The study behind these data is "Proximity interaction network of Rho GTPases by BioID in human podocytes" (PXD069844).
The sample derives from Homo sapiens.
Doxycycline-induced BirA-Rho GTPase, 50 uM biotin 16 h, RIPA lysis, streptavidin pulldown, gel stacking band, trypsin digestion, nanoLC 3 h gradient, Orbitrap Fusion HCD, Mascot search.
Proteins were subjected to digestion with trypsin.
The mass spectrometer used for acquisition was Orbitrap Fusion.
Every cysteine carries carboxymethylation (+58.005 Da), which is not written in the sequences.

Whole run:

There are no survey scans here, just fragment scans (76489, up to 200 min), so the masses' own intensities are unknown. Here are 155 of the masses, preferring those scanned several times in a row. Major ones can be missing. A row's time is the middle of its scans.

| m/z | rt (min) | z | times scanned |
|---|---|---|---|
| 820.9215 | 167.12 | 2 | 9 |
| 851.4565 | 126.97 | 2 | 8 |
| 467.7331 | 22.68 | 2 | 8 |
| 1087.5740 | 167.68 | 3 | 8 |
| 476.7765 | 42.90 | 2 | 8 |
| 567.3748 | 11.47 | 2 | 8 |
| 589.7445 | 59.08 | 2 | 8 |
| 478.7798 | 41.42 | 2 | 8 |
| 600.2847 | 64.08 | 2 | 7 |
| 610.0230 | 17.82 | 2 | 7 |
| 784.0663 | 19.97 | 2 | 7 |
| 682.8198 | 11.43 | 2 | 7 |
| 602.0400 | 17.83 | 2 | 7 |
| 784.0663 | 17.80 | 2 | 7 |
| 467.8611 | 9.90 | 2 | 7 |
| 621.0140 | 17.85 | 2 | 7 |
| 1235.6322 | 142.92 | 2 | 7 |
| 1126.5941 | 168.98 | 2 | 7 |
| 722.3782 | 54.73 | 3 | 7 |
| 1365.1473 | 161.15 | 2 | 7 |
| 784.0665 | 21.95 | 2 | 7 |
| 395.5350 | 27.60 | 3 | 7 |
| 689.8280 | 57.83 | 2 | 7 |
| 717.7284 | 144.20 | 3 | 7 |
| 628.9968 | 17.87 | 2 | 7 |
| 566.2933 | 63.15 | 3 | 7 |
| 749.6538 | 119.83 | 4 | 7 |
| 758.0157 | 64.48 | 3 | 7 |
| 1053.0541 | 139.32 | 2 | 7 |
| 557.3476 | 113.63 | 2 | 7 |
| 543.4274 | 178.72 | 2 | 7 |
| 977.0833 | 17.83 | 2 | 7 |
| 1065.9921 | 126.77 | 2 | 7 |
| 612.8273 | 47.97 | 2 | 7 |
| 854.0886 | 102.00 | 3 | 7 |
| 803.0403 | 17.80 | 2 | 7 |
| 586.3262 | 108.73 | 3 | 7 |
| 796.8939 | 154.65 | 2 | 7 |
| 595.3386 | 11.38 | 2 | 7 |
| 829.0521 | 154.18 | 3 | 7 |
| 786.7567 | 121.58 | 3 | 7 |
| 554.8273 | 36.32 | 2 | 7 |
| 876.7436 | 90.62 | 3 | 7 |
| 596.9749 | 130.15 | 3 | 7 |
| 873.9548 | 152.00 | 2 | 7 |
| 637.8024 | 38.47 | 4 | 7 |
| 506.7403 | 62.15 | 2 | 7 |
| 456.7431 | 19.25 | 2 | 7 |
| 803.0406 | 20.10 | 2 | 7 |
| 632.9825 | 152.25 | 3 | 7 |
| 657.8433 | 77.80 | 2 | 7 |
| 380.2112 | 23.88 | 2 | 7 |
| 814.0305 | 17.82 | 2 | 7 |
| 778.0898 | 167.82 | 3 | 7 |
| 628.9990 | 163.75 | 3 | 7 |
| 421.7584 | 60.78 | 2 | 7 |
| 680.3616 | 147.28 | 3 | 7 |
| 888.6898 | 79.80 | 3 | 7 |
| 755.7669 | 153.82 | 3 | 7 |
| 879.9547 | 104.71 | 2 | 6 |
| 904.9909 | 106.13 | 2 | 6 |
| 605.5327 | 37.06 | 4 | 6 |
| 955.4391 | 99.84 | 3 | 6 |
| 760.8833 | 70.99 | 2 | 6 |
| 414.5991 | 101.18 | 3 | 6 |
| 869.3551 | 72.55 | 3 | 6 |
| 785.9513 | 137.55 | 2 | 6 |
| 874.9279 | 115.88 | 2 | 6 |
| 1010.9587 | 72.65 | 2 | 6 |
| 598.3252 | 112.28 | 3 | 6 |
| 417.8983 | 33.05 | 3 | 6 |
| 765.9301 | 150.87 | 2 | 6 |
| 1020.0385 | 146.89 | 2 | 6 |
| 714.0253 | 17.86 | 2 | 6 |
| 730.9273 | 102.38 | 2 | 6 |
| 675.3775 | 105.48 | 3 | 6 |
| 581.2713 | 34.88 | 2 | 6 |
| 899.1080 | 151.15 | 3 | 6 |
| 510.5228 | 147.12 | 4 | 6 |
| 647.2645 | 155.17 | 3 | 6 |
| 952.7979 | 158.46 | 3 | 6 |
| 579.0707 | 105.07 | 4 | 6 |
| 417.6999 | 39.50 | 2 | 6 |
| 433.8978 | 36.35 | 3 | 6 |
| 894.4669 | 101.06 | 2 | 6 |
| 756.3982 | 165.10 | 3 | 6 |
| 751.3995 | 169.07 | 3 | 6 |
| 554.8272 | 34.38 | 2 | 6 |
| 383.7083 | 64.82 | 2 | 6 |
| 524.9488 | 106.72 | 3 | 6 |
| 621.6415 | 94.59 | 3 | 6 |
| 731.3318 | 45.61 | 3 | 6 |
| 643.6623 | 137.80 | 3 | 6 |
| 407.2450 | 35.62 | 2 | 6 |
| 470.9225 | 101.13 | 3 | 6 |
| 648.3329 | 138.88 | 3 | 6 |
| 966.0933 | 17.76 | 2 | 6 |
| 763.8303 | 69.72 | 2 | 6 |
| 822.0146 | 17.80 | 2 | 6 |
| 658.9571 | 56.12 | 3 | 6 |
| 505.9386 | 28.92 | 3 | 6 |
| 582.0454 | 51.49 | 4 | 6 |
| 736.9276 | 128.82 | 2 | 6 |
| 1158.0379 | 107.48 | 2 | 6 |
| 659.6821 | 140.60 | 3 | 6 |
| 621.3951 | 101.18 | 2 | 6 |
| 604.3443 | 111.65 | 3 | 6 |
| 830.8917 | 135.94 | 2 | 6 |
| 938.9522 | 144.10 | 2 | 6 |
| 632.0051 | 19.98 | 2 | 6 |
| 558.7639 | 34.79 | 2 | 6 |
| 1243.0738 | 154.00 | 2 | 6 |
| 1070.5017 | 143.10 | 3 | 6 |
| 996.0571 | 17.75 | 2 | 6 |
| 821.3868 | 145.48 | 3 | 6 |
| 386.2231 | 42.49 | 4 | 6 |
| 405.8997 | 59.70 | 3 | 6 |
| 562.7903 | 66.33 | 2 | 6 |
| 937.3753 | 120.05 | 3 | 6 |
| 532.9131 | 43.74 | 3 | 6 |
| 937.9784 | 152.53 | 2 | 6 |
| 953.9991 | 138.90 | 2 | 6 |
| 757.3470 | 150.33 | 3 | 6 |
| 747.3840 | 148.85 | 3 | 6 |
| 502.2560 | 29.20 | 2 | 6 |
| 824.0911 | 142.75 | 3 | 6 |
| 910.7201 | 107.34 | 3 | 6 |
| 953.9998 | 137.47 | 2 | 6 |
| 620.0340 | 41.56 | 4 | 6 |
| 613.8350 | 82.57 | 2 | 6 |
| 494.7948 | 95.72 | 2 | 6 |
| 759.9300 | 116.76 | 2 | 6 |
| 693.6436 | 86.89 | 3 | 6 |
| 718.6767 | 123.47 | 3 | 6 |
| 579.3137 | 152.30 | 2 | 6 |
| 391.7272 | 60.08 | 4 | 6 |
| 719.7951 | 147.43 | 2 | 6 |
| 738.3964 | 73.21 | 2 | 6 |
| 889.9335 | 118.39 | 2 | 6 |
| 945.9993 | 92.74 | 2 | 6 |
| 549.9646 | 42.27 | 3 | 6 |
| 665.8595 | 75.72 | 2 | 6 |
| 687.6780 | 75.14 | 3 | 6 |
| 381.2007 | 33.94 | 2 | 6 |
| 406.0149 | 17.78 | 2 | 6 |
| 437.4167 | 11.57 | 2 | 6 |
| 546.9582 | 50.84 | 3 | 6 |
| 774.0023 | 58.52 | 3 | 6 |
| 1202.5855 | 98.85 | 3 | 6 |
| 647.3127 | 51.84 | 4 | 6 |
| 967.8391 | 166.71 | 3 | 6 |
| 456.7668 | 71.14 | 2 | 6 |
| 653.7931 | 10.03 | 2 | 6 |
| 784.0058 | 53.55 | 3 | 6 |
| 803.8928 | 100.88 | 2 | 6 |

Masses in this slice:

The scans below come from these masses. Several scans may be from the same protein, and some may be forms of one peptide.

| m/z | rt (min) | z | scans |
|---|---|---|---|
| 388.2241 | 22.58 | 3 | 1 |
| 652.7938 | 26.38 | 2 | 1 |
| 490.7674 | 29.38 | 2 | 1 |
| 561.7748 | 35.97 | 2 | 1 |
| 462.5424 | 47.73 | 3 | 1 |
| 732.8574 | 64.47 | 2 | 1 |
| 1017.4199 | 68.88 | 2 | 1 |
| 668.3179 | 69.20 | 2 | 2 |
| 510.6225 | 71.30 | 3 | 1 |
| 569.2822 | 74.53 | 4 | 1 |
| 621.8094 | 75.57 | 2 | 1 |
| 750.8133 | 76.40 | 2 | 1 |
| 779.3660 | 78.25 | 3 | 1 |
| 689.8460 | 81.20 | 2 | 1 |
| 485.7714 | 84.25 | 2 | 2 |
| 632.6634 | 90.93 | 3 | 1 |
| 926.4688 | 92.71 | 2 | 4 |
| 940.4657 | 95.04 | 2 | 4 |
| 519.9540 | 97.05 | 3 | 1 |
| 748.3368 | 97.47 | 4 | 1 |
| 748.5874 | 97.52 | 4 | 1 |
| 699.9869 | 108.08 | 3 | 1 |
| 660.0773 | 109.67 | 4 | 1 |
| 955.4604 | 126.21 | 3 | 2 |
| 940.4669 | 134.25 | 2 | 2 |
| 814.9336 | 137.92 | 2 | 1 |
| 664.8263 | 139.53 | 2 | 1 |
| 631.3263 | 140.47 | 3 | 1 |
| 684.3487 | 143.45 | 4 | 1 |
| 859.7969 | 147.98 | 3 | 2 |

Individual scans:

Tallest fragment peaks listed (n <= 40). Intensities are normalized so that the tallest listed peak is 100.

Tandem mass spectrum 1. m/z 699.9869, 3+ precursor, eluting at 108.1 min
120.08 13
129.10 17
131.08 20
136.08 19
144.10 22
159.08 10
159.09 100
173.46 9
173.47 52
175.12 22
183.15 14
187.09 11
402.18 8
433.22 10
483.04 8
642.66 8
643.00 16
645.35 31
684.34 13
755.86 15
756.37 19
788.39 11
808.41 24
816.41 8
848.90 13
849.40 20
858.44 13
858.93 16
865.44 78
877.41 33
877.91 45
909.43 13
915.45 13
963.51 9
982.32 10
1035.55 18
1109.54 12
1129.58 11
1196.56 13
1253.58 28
Assignment: SAWGGEGSLGCGIGYGYLHR 99%
Source protein: Golgi reassembly-stacking protein 2 (GORASP2, Q9H8Y8)
Assigned peaks: 131.08 (a2); 136.08 (immonium Y); 159.08 (b2); 159.09 (immonium W); 175.12 (y1); 402.18 (b4); 433.22 (y7++); 645.35 (y5); 755.86 (y14++); 756.37 (y14++ iso1); 808.41 (y6); 848.90 (y16++); 849.40 (y16++ iso1); 865.44 (y7); 877.41 (y17++); 877.91 (y17++ iso1); 1035.55 (y9); 1196.56 (y10); 1253.58 (y11)

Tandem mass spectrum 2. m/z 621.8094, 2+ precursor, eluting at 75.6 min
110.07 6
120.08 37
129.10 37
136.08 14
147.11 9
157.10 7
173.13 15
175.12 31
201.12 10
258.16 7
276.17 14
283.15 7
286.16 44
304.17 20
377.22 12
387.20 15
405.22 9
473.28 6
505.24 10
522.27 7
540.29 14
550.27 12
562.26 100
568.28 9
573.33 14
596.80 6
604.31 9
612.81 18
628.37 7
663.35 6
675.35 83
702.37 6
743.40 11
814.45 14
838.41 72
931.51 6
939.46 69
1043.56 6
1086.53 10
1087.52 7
Assignment: [+27.9949]-KFTYLGSQDR 75% / K[+27.9949]FTYLGSQDR 15%
The peaks do not settle the modification site.
Source protein: Zinc finger CCCH-type antiviral protein 1 (ZC3HAV1, Q7Z2W4)
Assigned peaks for the first candidate: 120.08 (immonium F); 129.10 (a1); 136.08 (immonium Y); 157.10 (b1); 175.12 (y1); 276.17 (a2); 286.16 (b2-H2O); 304.17 (b2); 377.22 (a3); 387.20 (b3-H2O); 405.22 (b3); 505.24 (y4); 540.29 (a4); 550.27 (b4-H2O); 562.26 (y5); 568.28 (b4); 612.81 (prec-H2O++); 663.35 (b5-H2O); 675.35 (y6); 838.41 (y7); 939.46 (y8); 1086.53 (y9)

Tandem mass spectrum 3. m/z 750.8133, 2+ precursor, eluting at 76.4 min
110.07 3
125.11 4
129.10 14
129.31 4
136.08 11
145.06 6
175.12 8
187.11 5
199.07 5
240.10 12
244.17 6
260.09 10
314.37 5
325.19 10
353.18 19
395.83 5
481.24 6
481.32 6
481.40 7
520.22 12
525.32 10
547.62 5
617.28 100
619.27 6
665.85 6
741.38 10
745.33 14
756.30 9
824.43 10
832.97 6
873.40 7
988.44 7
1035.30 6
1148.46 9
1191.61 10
Assignment: [-17.0265]-QQICNQQPPCSR 99%
Source protein: Zinc finger CCCH-type antiviral protein 1 (ZC3HAV1, Q7Z2W4)
Assigned peaks: 175.12 (y1); 240.10 (b2); 325.19 (a3); 353.18 (b3); 520.22 (y4); 617.28 (y5); 745.33 (y6); 756.30 (b6); 873.40 (y7); 1148.46 (y9)

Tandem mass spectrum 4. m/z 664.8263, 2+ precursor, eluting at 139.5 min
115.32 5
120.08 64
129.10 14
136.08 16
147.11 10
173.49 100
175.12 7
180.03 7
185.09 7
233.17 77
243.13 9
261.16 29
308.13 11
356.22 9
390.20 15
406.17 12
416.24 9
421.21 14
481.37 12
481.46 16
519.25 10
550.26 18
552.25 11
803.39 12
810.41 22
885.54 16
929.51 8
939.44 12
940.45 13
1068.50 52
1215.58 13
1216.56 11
Assignment: LFEEFLELCK 99%
Source protein: Death domain-associated protein 6 (DAXX, Q9UER7)
Assigned peaks: 120.08 (immonium F); 129.10 (y1-H2O); 147.11 (y1); 233.17 (a2); 243.13 (LE internal); 261.16 (b2); 308.13 (y2); 390.20 (b3); 421.21 (y3); 519.25 (b4); 550.26 (y4); 810.41 (y6); 1068.50 (y8)

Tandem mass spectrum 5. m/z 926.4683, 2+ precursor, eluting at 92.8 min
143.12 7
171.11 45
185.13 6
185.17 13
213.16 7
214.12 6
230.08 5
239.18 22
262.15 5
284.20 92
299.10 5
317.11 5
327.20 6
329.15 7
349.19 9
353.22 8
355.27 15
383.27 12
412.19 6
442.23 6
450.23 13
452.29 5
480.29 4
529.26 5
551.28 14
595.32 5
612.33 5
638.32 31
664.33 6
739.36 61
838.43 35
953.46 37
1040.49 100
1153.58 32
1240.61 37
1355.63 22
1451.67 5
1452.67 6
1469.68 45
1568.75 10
Assignment: VALVNDSLSDVTSTTSSR 99%
Source protein: Zinc finger CCCH-type antiviral protein 1 (ZC3HAV1, Q7Z2W4)
Assigned peaks: 143.12 (a2); 171.11 (b2); 185.13 (AL internal); 185.17 (LV-CO internal); 213.16 (LV internal); 214.12 (VN internal); 230.08 (ND internal); 262.15 (y2); 284.20 (b3); 299.10 (NDS-H2O internal); 317.11 (NDS internal); 327.20 (LVN internal); 329.15 (VND internal); 349.19 (y3); 355.27 (a4); 383.27 (b4); 442.23 (LVND internal); 450.23 (y4); 480.29 (b5-NH3); 551.28 (y5); 595.32 (b6-NH3); 612.33 (b6); 638.32 (y6); 739.36 (y7); 838.43 (y8); 953.46 (y9); 1040.49 (y10); 1153.58 (y11); 1240.61 (y12); 1355.63 (y13); 1451.67 (y14-H2O); 1452.67 (y14-NH3); 1469.68 (y14); 1568.75 (y15)

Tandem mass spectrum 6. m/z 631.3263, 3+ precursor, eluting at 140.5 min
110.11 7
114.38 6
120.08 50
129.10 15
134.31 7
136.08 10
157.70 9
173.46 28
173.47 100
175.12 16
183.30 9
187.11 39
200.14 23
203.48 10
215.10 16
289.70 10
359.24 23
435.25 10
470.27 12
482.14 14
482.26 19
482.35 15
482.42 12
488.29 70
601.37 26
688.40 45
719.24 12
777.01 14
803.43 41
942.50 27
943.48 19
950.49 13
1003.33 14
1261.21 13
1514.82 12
Assignment: DVIKEIEDFDSLEALR 99%
Source protein: Ran GTPase-activating protein 1 (RANGAP1, P46060)
Assigned peaks: 120.08 (immonium F); 175.12 (y1); 187.11 (a2); 215.10 (b2); 359.24 (y3); 470.27 (y4-H2O); 488.29 (y4); 601.37 (y5); 688.40 (y6); 803.43 (y7); 942.50 (b8); 950.49 (y8)

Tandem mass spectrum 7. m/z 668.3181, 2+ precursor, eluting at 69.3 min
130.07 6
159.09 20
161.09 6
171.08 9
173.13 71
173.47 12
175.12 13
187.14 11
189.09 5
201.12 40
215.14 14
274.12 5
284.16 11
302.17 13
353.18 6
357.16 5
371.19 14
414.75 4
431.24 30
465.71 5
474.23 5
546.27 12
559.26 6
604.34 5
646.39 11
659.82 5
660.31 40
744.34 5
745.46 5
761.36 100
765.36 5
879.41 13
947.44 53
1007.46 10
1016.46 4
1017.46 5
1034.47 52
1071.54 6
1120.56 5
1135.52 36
Assignment: SLTSWTNDQGAR 99%
Source protein: Zinc finger CCCH-type antiviral protein 1 (ZC3HAV1, Q7Z2W4)
Assigned peaks: 159.09 (immonium W); 161.09 (TS-CO internal); 171.08 (TS-H2O internal); 173.13 (a2); 175.12 (y1); 189.09 (TS internal); 201.12 (b2); 274.12 (SW internal); 284.16 (b3-H2O); 302.17 (b3); 371.19 (b4-H2O); 431.24 (y4); 465.71 (y8-NH3++); 474.23 (y8++); 546.27 (y5); 559.26 (y10-H2O++); 660.31 (y6); 744.34 (y7-NH3); 761.36 (y7); 947.44 (y8); 1016.46 (y9-H2O); 1017.46 (y9-H2O iso1); 1034.47 (y9); 1135.52 (y10)
Looks chimeric with: TLIQNCGASTIR (2+), giving 215.14 (b2); 604.34 (y6); 765.36 (y7); 879.41 (y8); 1007.46 (y9)

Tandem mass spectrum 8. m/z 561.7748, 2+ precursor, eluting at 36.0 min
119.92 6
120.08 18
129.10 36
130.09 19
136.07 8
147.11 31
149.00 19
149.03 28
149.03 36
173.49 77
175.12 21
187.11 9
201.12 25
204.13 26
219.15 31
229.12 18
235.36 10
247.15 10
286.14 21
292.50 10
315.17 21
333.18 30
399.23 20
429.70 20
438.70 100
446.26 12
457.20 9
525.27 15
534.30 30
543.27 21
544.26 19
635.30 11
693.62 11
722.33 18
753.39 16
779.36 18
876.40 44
Assignment: FVPGSSQSEGK 99%
Source protein: Leucine zipper protein 1 (LUZP1, Q86V48)
Assigned peaks: 120.08 (immonium F); 129.10 (y1-H2O); 130.09 (y1-NH3); 147.11 (y1); 187.11 (y2-NH3); 204.13 (y2); 219.15 (a2); 247.15 (b2); 315.17 (y3-H2O); 333.18 (y3); 429.70 (y9-H2O++); 438.70 (y9++); 457.20 (PGSSQ internal); 635.30 (y6); 722.33 (y7); 779.36 (y8); 876.40 (y9)

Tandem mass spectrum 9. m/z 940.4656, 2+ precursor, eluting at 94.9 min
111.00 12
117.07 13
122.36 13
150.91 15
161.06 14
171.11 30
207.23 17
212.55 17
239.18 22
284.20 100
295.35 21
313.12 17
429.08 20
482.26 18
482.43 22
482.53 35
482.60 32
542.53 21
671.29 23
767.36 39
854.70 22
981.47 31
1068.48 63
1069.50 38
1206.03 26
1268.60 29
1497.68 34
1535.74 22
Assignment: VALVNDSLSDVTS[+27.9949]TTSSR 10% / VALVNDSLSDVTSTTS[+27.9949]SR 10% / VALVNDSLSDVTSTTSS[+27.9949]R 10%
The peaks do not settle the modification site.
Source protein: Zinc finger CCCH-type antiviral protein 1 (ZC3HAV1, Q7Z2W4), if the peptide is right
Assigned peaks for the first candidate: 171.11 (b2); 284.20 (b3); 767.36 (y7); 981.47 (y9); 1068.48 (y10); 1268.60 (y12); 1497.68 (y14)

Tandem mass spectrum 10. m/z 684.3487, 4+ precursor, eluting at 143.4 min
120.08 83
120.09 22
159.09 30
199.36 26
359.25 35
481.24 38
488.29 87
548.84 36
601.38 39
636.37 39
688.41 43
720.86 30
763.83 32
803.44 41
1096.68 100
Compared with scan 6, this peptide measures about 842.41 Da heavier. Recurring here: that scan's y3, y4, y5, y6 and y7.
Assignment: LNTAEDAKDVIKEIEDFDSLEALR 60%
Source protein: Ran GTPase-activating protein 1 (RANGAP1, P46060), if the peptide is right
Assigned peaks: 120.08 (immonium F); 359.25 (y3); 488.29 (y4); 601.38 (y5); 688.41 (y6); 803.44 (y7)

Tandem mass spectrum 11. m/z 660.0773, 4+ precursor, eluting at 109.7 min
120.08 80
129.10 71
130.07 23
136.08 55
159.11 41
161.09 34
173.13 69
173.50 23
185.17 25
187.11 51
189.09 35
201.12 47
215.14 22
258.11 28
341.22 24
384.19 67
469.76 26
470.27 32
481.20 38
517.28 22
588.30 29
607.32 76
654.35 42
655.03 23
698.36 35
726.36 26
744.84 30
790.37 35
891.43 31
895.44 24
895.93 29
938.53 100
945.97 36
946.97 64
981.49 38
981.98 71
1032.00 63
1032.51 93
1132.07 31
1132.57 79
Assignment: TSSVSLTATFRPQEDFCFLSSKK 90%
Source protein: Zinc finger CCCH-type antiviral protein 1 (ZC3HAV1, Q7Z2W4)
Assigned peaks: 120.08 (immonium F); 129.10 (y1-H2O); 161.09 (a2); 189.09 (b2); 258.11 (b3-H2O); 895.44 (y14++); 945.97 (y15++); 981.49 (y16++); 1032.00 (y17++); 1032.51 (y17++ iso1); 1132.07 (y19++); 1132.57 (y9)

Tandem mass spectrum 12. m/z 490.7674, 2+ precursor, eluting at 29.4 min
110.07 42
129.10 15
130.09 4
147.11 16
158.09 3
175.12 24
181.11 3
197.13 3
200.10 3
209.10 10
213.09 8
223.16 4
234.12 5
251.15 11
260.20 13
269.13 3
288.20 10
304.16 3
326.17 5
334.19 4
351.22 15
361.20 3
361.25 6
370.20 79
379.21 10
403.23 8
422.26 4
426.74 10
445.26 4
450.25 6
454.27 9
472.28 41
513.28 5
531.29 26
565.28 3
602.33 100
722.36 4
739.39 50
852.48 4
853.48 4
Assignment: LQHANELR 98%
Source protein: Cilia- and flagella-associated protein 45 (CFAP45, Q9UL16)
Assigned peaks: 110.07 (immonium H); 158.09 (y1-NH3); 175.12 (y1); 181.11 (HA-CO internal); 209.10 (HA internal); 288.20 (y2); 351.22 (a3); 370.20 (y6++); 379.21 (b3); 422.26 (a4); 450.25 (b4); 513.28 (y4-H2O); 531.29 (y4); 602.33 (y5); 722.36 (y6-NH3); 739.39 (y6)

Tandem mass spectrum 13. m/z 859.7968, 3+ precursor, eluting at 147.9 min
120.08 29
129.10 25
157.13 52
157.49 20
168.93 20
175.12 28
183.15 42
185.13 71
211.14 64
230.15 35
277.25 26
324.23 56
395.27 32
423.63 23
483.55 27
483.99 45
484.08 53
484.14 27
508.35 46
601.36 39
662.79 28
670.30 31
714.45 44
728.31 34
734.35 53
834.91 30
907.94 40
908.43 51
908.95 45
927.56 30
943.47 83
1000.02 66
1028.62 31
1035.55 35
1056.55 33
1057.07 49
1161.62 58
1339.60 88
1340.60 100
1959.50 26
Assignment: ALAPLLLAFVTKPNSALESCSFAR 90%
Source protein: Ran GTPase-activating protein 1 (RANGAP1, P46060)
Assigned peaks: 120.08 (immonium F); 157.13 (a2); 175.12 (y1); 185.13 (b2); 324.23 (PLL internal); 395.27 (LAPL internal); 508.35 (PLLLA internal); 670.30 (y12++); 728.31 (y6); 734.35 (y13++); 907.94 (y16++); 943.47 (y17++); 1000.02 (y18++); 1056.55 (y19++); 1161.62 (y21++); 1339.60 (y12); 1340.60 (y12 iso1)

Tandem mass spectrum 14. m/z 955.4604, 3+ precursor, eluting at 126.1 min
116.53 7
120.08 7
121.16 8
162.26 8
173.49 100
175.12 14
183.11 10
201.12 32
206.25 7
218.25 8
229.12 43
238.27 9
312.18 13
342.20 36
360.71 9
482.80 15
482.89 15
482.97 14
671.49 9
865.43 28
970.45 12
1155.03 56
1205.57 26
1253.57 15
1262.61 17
Against scan 1, this peptide measures about 766.42 Da heavier. Recurring here: scan 1's y1, y7 and y11.
Assignment: EVIITPNSAWGGEGSLGCGIGYGYLHR 90%
Source protein: Golgi reassembly-stacking protein 2 (GORASP2, Q9H8Y8)
Assigned peaks: 175.12 (y1); 201.12 (a2); 229.12 (b2); 312.18 (y2); 342.20 (b3); 865.43 (y7); 970.45 (y18++); 1155.03 (y22++); 1205.57 (y23++); 1253.57 (y11)

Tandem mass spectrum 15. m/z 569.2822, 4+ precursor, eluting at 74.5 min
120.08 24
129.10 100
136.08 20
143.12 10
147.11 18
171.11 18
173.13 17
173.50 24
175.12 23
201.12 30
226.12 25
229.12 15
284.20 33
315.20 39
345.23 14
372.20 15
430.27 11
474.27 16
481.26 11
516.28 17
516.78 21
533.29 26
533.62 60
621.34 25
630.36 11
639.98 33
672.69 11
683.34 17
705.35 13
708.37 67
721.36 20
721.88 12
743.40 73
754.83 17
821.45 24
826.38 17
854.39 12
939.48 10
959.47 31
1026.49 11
Assignment: IDKPLCHSEDEKLSFEAVR 99%
Source protein: Stromal interaction molecule 1 (STIM1, Q13586)
Assigned peaks: 120.08 (immonium F); 175.12 (y1); 201.12 (a2); 229.12 (b2); 345.23 (y3); 474.27 (y4); 621.34 (y5); 639.98 (y16+++); 705.35 (y12++); 708.37 (y6); 821.45 (y7); 854.39 (y14++); 959.47 (y16++)

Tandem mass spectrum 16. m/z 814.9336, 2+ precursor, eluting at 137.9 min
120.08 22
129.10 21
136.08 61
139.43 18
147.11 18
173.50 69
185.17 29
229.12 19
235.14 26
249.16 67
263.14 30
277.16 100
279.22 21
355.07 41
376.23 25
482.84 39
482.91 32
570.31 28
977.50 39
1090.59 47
Assignment: LYVYINELCTVLK 90%
Source protein: Death domain-associated protein 6 (DAXX, Q9UER7)
Assigned peaks: 129.10 (y1-H2O); 136.08 (immonium Y); 147.11 (y1); 235.14 (YV-CO internal); 249.16 (a2); 263.14 (YV internal); 277.16 (b2); 376.23 (b3); 977.50 (y8); 1090.59 (y9)

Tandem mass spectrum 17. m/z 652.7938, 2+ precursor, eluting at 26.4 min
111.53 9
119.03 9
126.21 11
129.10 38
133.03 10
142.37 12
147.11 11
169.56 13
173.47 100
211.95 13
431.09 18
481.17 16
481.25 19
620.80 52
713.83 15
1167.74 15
Assignment: unidentified

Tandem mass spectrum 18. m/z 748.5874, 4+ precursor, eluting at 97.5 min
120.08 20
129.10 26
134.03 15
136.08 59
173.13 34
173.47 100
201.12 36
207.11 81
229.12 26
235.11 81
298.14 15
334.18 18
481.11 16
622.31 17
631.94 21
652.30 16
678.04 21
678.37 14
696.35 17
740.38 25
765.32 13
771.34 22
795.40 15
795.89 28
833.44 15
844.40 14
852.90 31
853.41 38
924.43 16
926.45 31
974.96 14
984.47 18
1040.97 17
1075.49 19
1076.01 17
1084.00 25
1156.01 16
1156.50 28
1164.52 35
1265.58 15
Assignment: AYVESICSNNFDSFLHETHENKYGK isolated at M+1 90%
Source protein: Zinc finger CCCH-type antiviral protein 1 (ZC3HAV1, Q7Z2W4)
Assigned peaks: 120.08 (immonium F); 129.10 (y1-H2O); 136.08 (immonium Y); 173.13 (SI-CO internal); 201.12 (SI internal); 207.11 (a2); 229.12 (VE internal); 235.11 (b2); 334.18 (b3); 795.40 (y13++); 795.89 (y13++ iso1); 844.40 (y14-NH3++); 852.90 (y14++); 853.41 (y14++ iso1); 926.45 (y15++); 974.96 (y16-NH3++); 1075.49 (y18-NH3++); 1084.00 (y18++); 1156.01 (y19-NH3++); 1164.52 (y19++)

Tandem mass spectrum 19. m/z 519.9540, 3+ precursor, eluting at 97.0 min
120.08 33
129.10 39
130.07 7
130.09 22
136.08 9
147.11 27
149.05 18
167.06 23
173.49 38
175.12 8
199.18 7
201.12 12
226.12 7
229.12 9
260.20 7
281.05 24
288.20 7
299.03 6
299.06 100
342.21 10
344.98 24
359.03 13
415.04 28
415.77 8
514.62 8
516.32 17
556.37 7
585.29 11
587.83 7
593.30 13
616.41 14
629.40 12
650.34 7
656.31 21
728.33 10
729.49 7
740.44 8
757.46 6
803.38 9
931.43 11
Assignment: [+27.9949]-LNKDNDTLKDLLK 85%
Source protein: Golgi reassembly-stacking protein 2 (GORASP2, Q9H8Y8)
Assigned peaks: 129.10 (y1-H2O); 130.09 (y1-NH3); 147.11 (y1); 260.20 (y2); 415.77 (y7++); 587.83 (y10++); 593.30 (b10++); 616.41 (y5); 728.33 (b6); 729.49 (y6)

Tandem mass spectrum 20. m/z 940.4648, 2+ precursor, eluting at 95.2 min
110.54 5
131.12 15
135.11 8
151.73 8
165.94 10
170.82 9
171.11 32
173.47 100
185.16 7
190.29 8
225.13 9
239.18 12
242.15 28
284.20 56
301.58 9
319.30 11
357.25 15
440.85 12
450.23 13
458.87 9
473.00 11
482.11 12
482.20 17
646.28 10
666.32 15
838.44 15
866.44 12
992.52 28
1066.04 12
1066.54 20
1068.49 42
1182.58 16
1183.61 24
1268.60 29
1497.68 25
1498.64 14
Assignment: VALVNDSLSDVTS[+27.9949]TTSSR 15% / VALVNDSLSDVTST[+27.9949]TSSR 5% / VALVNDSLSDVTSTTS[+27.9949]SR 5% / VALVNDSLSDVTSTTSS[+27.9949]R 5%
The peaks do not settle the modification site.
Source protein: Zinc finger CCCH-type antiviral protein 1 (ZC3HAV1, Q7Z2W4), if the peptide is right
Assigned peaks for the first candidate: 171.11 (b2); 284.20 (b3); 450.23 (y4); 666.32 (y6); 866.44 (y8); 1068.49 (y10); 1268.60 (y12); 1497.68 (y14)

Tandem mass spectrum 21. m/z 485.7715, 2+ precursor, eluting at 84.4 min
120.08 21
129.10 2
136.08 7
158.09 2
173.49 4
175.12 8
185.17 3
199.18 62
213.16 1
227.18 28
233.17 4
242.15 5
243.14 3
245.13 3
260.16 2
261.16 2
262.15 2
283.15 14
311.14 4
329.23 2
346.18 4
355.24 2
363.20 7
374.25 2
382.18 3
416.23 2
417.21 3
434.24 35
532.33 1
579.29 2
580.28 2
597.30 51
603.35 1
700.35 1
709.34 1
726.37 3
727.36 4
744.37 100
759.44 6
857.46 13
Assignment: LLFYATSR 99%
Source protein: Zinc finger CCCH-type antiviral protein 1 (ZC3HAV1, Q7Z2W4)
Assigned peaks: 120.08 (immonium F); 136.08 (immonium Y); 158.09 (y1-NH3); 175.12 (y1); 199.18 (a2); 227.18 (b2); 233.17 (LF-CO internal); 245.13 (y2-NH3); 261.16 (LF internal); 262.15 (y2); 283.15 (FY-CO internal); 311.14 (FY internal); 346.18 (y3-NH3); 363.20 (y3); 374.25 (b3); 382.18 (FYA internal); 416.23 (y4-H2O); 417.21 (y4-NH3); 434.24 (y4); 579.29 (y5-H2O); 580.28 (y5-NH3); 597.30 (y5); 726.37 (y6-H2O); 744.37 (y6); 857.46 (y7)

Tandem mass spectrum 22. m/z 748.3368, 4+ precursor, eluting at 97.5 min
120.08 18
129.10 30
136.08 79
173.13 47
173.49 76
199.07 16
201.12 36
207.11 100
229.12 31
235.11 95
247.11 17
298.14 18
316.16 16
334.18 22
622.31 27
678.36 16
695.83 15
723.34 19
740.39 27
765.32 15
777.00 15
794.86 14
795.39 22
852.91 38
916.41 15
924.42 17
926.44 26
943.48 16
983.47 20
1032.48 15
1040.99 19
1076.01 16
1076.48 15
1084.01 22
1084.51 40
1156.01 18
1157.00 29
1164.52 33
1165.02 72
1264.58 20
Assignment: AYVESICSNNFDSFLHETHENKYGK 90%
Source protein: Zinc finger CCCH-type antiviral protein 1 (ZC3HAV1, Q7Z2W4)
Assigned peaks: 120.08 (immonium F); 129.10 (y1-H2O); 136.08 (immonium Y); 173.13 (SI-CO internal); 201.12 (SI internal); 207.11 (a2); 229.12 (VE internal); 235.11 (b2); 334.18 (b3); 795.39 (y13++); 852.91 (y14++); 926.44 (y15++); 983.47 (y16++); 1084.01 (y18++); 1084.51 (y18++ iso1); 1156.01 (y19-NH3++); 1164.52 (y19++); 1165.02 (y19++ iso1); 1264.58 (y21++)

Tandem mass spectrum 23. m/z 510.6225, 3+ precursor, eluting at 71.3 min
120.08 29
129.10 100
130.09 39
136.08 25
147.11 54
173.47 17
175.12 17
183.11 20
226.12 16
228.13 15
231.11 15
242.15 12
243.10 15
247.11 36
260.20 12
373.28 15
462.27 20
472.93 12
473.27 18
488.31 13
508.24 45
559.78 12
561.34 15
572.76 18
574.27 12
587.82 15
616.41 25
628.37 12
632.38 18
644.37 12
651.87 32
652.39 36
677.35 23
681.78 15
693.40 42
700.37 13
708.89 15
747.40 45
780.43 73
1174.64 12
Compared with scan 19, this peptide measures about 27.99 Da lighter. Shared peaks include scan 19's y1, y2, y5 and y10++.
Assignment: LNKDNDTLKDLLK 99%
Source protein: Golgi reassembly-stacking protein 2 (GORASP2, Q9H8Y8)
Assigned peaks: 129.10 (y1-H2O); 130.09 (y1-NH3); 147.11 (y1); 228.13 (b2); 260.20 (y2); 373.28 (y3); 472.93 (y12+++); 473.27 (y12+++ iso1); 488.31 (y4); 587.82 (y10++); 616.41 (y5); 651.87 (y11++); 708.89 (y12++); 1174.64 (y10)

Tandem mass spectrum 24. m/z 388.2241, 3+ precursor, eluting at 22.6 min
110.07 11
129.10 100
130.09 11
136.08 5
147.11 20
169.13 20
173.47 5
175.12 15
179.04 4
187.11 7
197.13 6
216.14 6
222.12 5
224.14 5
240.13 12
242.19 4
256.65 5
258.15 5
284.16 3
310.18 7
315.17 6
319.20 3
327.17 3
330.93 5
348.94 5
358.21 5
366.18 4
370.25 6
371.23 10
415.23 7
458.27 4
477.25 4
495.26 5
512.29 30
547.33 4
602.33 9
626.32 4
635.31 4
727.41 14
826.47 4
Assignment: [-17.0265]-QKPVSKPGPNK 99%
Source protein: Leucine zipper protein 1 (LUZP1, Q86V48)
Assigned peaks: 129.10 (y1-H2O); 130.09 (y1-NH3); 147.11 (y1); 222.12 (b2-H2O); 240.13 (b2); 256.65 (y5++); 284.16 (PVS internal); 358.21 (y3); 366.18 (PGPN internal); 415.23 (y4); 495.26 (y5-NH3); 512.29 (y5); 727.41 (y7); 826.47 (y8)

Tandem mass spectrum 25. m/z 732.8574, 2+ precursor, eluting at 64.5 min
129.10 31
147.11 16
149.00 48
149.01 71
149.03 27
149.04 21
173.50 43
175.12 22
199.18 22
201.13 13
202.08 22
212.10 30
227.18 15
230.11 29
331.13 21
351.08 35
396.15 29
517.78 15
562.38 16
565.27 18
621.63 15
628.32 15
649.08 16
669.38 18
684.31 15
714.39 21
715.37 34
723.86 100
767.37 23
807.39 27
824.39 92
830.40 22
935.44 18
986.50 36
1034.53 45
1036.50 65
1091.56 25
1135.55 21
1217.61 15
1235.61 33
Assignment: QTGSGPLGNSYVER 90%
Source protein: Death domain-associated protein 6 (DAXX, Q9UER7)
Assigned peaks: 175.12 (y1); 202.08 (GSG internal); 212.10 (b2-H2O); 230.11 (b2); 517.78 (y9++); 723.86 (prec-H2O++); 767.37 (y6); 824.39 (y7); 1034.53 (y9); 1091.56 (y10); 1217.61 (y12-H2O); 1235.61 (y12)

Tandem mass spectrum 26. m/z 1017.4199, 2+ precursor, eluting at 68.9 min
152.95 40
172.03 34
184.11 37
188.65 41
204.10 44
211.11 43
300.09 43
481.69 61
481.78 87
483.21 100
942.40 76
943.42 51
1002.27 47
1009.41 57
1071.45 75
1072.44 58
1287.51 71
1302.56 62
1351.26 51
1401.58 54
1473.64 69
Assignment: ATGTSSGANSEESTAAEFCR 90%
Source protein: Stromal interaction molecule 1 (STIM1, Q13586)
Assigned peaks: 483.21 (y3); 942.40 (y8); 1071.45 (y9); 1287.51 (y11); 1401.58 (y12)

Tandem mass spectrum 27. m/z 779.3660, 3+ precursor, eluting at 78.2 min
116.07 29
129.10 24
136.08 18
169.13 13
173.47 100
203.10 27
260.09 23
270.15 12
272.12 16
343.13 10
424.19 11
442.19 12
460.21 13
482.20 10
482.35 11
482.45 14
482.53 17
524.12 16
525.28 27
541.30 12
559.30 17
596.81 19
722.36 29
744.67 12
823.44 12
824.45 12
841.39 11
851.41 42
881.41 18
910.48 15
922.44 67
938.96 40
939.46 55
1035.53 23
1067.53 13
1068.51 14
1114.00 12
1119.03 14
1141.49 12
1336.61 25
Assignment: VGDSTPVSEKPVSAAVDANASESP with a sodium ion in place of a proton (+21.982 Da); the site is not settled 40%
Source protein: Golgi reassembly-stacking protein 2 (GORASP2, Q9H8Y8), if the peptide is right
Assigned peaks: 116.07 (y1); 129.10 (a2); 203.10 (y2); 260.09 (GDS internal); 272.12 (b3); 442.19 (b5-H2O); 460.21 (b5); 541.30 (PVSEK internal); 881.41 (y18-H2O++); 938.96 (y19++); 939.46 (y19++ iso1); 1067.53 (b22++); 1119.03 (y23++); 1336.61 (y14)

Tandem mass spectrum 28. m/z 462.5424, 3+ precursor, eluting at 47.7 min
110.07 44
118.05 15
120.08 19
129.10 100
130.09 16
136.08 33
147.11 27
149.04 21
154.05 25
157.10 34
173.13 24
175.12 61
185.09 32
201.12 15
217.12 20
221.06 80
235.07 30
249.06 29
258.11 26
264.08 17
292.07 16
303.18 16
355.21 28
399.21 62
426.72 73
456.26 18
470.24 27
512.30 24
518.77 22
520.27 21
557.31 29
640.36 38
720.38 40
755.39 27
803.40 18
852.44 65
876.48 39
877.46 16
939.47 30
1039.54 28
Assignment: SCTPSPDQISHR 99%
Source protein: Zinc finger CCCH-type antiviral protein 1 (ZC3HAV1, Q7Z2W4)
Assigned peaks: 110.07 (immonium H); 157.10 (PS-CO internal); 173.13 (IS-CO internal); 175.12 (y1); 185.09 (PS internal); 201.12 (IS internal); 221.06 (a2); 249.06 (b2); 399.21 (y3); 426.72 (y7++); 470.24 (y8++); 512.30 (y4); 518.77 (y9++); 640.36 (y5); 755.39 (y6); 852.44 (y7); 939.47 (y8)

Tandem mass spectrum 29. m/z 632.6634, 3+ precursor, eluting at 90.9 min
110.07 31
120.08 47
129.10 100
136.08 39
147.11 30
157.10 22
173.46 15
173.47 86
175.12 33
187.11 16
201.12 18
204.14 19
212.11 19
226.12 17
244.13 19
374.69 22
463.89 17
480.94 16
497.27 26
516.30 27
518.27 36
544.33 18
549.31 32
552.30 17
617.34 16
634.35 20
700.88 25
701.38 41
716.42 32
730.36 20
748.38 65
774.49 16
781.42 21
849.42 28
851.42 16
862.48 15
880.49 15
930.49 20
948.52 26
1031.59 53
Assignment: KVYEEVLSVTPNDGFAK 85%
Source protein: Aspartyl/asparaginyl beta-hydroxylase (ASPH, Q12797)
Assigned peaks: 120.08 (immonium F); 129.10 (y1-H2O); 136.08 (immonium Y); 147.11 (y1); 201.12 (y2-NH3); 374.69 (y7++); 730.36 (y7-H2O); 748.38 (b6); 849.42 (y8); 930.49 (b8-H2O); 948.52 (b8)

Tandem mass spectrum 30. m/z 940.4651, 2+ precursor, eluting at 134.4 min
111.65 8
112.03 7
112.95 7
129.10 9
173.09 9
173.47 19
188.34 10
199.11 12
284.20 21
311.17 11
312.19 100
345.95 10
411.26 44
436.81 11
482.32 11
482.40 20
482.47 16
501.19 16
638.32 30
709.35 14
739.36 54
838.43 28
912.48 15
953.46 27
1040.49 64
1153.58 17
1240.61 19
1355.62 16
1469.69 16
Compared with scan 5, this peptide measures about 27.99 Da heavier. The peaks in common include scan 5's y7, y8, y9, y10, y11, y12, y13 and y14. Moved by the same mass: that scan's b2 to 199.11, b3 to 312.19, b4 to 411.26.
Assignment: [+27.9949]-VALVNDSLSDVTSTTSSR 90%
Source protein: Zinc finger CCCH-type antiviral protein 1 (ZC3HAV1, Q7Z2W4)
Assigned peaks: 199.11 (b2); 284.20 (a3); 312.19 (b3); 411.26 (b4); 638.32 (y6); 709.35 (b7-H2O); 739.36 (y7); 838.43 (y8); 953.46 (y9); 1040.49 (y10); 1153.58 (y11); 1240.61 (y12); 1355.62 (y13); 1469.69 (y14)

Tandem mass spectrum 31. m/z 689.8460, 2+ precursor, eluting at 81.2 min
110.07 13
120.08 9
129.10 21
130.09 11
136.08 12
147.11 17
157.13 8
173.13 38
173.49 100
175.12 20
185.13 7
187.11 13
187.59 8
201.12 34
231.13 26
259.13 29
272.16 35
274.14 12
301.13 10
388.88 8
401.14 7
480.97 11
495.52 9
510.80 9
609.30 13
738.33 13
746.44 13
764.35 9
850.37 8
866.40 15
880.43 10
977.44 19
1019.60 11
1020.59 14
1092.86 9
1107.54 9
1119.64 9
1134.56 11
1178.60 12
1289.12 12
Assignment: SLALQQEEDFAK 99%
Source protein: Limbin (EVC2, Q86UK5)
Assigned peaks: 120.08 (immonium F); 129.10 (y1-H2O); 130.09 (y1-NH3); 147.11 (y1); 173.13 (a2); 201.12 (b2); 272.16 (b3); 609.30 (y5); 738.33 (y6); 866.40 (y7); 977.44 (y8-NH3); 1107.54 (y9); 1178.60 (y10)

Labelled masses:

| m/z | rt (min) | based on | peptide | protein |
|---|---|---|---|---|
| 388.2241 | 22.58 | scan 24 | [-17.0265]-QKPVSKPGPNK | LUZP1 |
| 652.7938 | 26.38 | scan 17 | no label | - |
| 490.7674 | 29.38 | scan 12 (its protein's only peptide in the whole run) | LQHANELR | CFAP45 (rests on one peptide) |
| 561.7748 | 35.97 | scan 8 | FVPGSSQSEGK | LUZP1 |
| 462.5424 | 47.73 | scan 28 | SCTPSPDQISHR | ZC3HAV1 |
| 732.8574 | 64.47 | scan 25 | QTGSGPLGNSYVER | DAXX |
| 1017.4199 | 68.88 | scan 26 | ATGTSSGANSEESTAAEFCR | STIM1 |
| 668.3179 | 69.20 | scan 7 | SLTSWTNDQGAR | ZC3HAV1 |
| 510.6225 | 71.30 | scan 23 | LNKDNDTLKDLLK | GORASP2 |
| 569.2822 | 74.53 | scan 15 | IDKPLCHSEDEKLSFEAVR | STIM1 |
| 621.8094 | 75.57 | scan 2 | [+27.9949]-KFTYLGSQDR (site uncertain) | ZC3HAV1 |
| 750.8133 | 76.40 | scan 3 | [-17.0265]-QQICNQQPPCSR | ZC3HAV1 |
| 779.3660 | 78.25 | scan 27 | VGDSTPVSEKPVSAAVDANASESP + a sodium ion in place of a proton (+21.982 Da) (site open) (only a guess) | GORASP2, if the peptide is right |
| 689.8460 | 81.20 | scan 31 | SLALQQEEDFAK | EVC2 |
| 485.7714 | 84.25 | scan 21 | LLFYATSR | ZC3HAV1 |
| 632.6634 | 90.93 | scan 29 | KVYEEVLSVTPNDGFAK | ASPH |
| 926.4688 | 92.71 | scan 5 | VALVNDSLSDVTSTTSSR | ZC3HAV1 |
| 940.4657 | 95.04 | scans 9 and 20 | VALVNDSLSDVTS[+27.9949]TTSSR (only a guess) | ZC3HAV1, if the peptide is right |
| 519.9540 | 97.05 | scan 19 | [+27.9949]-LNKDNDTLKDLLK | GORASP2 |
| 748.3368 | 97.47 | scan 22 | AYVESICSNNFDSFLHETHENKYGK | ZC3HAV1 |
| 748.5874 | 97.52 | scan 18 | AYVESICSNNFDSFLHETHENKYGK isolated at M+1 | ZC3HAV1 |
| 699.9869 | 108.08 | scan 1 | SAWGGEGSLGCGIGYGYLHR | GORASP2 |
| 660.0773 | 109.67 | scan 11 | TSSVSLTATFRPQEDFCFLSSKK | ZC3HAV1 |
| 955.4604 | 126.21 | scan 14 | EVIITPNSAWGGEGSLGCGIGYGYLHR | GORASP2 |
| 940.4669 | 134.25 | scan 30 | [+27.9949]-VALVNDSLSDVTSTTSSR | ZC3HAV1 |
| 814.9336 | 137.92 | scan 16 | LYVYINELCTVLK | DAXX |
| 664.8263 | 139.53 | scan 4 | LFEEFLELCK | DAXX |
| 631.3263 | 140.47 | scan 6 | DVIKEIEDFDSLEALR | RANGAP1 |
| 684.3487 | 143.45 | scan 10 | LNTAEDAKDVIKEIEDFDSLEALR (uncertain) | RANGAP1, if the peptide is right |
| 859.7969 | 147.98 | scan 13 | ALAPLLLAFVTKPNSALESCSFAR | RANGAP1 |

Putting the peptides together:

- Scans 1, 14, 19 and 23: 3 peptides of Golgi reassembly-stacking protein 2 (GORASP2, Q9H8Y8). These scans cover residues 48-60 and 175-201 of its 452 residues. Scan 27 may belong here too.
- Scans 2, 3, 5, 7, 11, 18, 21, 22, 28 and 30: 8 peptides of Zinc finger CCCH-type antiviral protein 1 (ZC3HAV1, Q7Z2W4). These scans cover residues 159-170, 271-282, 296-305, 361-372, 486-503, 705-727 and 784-816 of its 902 residues. Scans 9 and 20 may belong here too.
- Scans 4, 16 and 25: 3 peptides of Death domain-associated protein 6 (DAXX, Q9UER7). These scans cover residues 66-75, 123-135 and 638-651 of its 740 residues.
- Scans 6 and 13: 2 peptides of Ran GTPase-activating protein 1 (RANGAP1, P46060). These scans cover residues 40-55 and 554-577 of its 587 residues. Scan 10 may belong here too.
- Scans 8 and 24: 2 peptides of Leucine zipper protein 1 (LUZP1, Q86V48). These scans cover residues 455-465 and 781-791 of its 1076 residues.
- Scans 15 and 26: 2 peptides of Stromal interaction molecule 1 (STIM1, Q13586). These scans cover residues 31-69 of its 685 residues.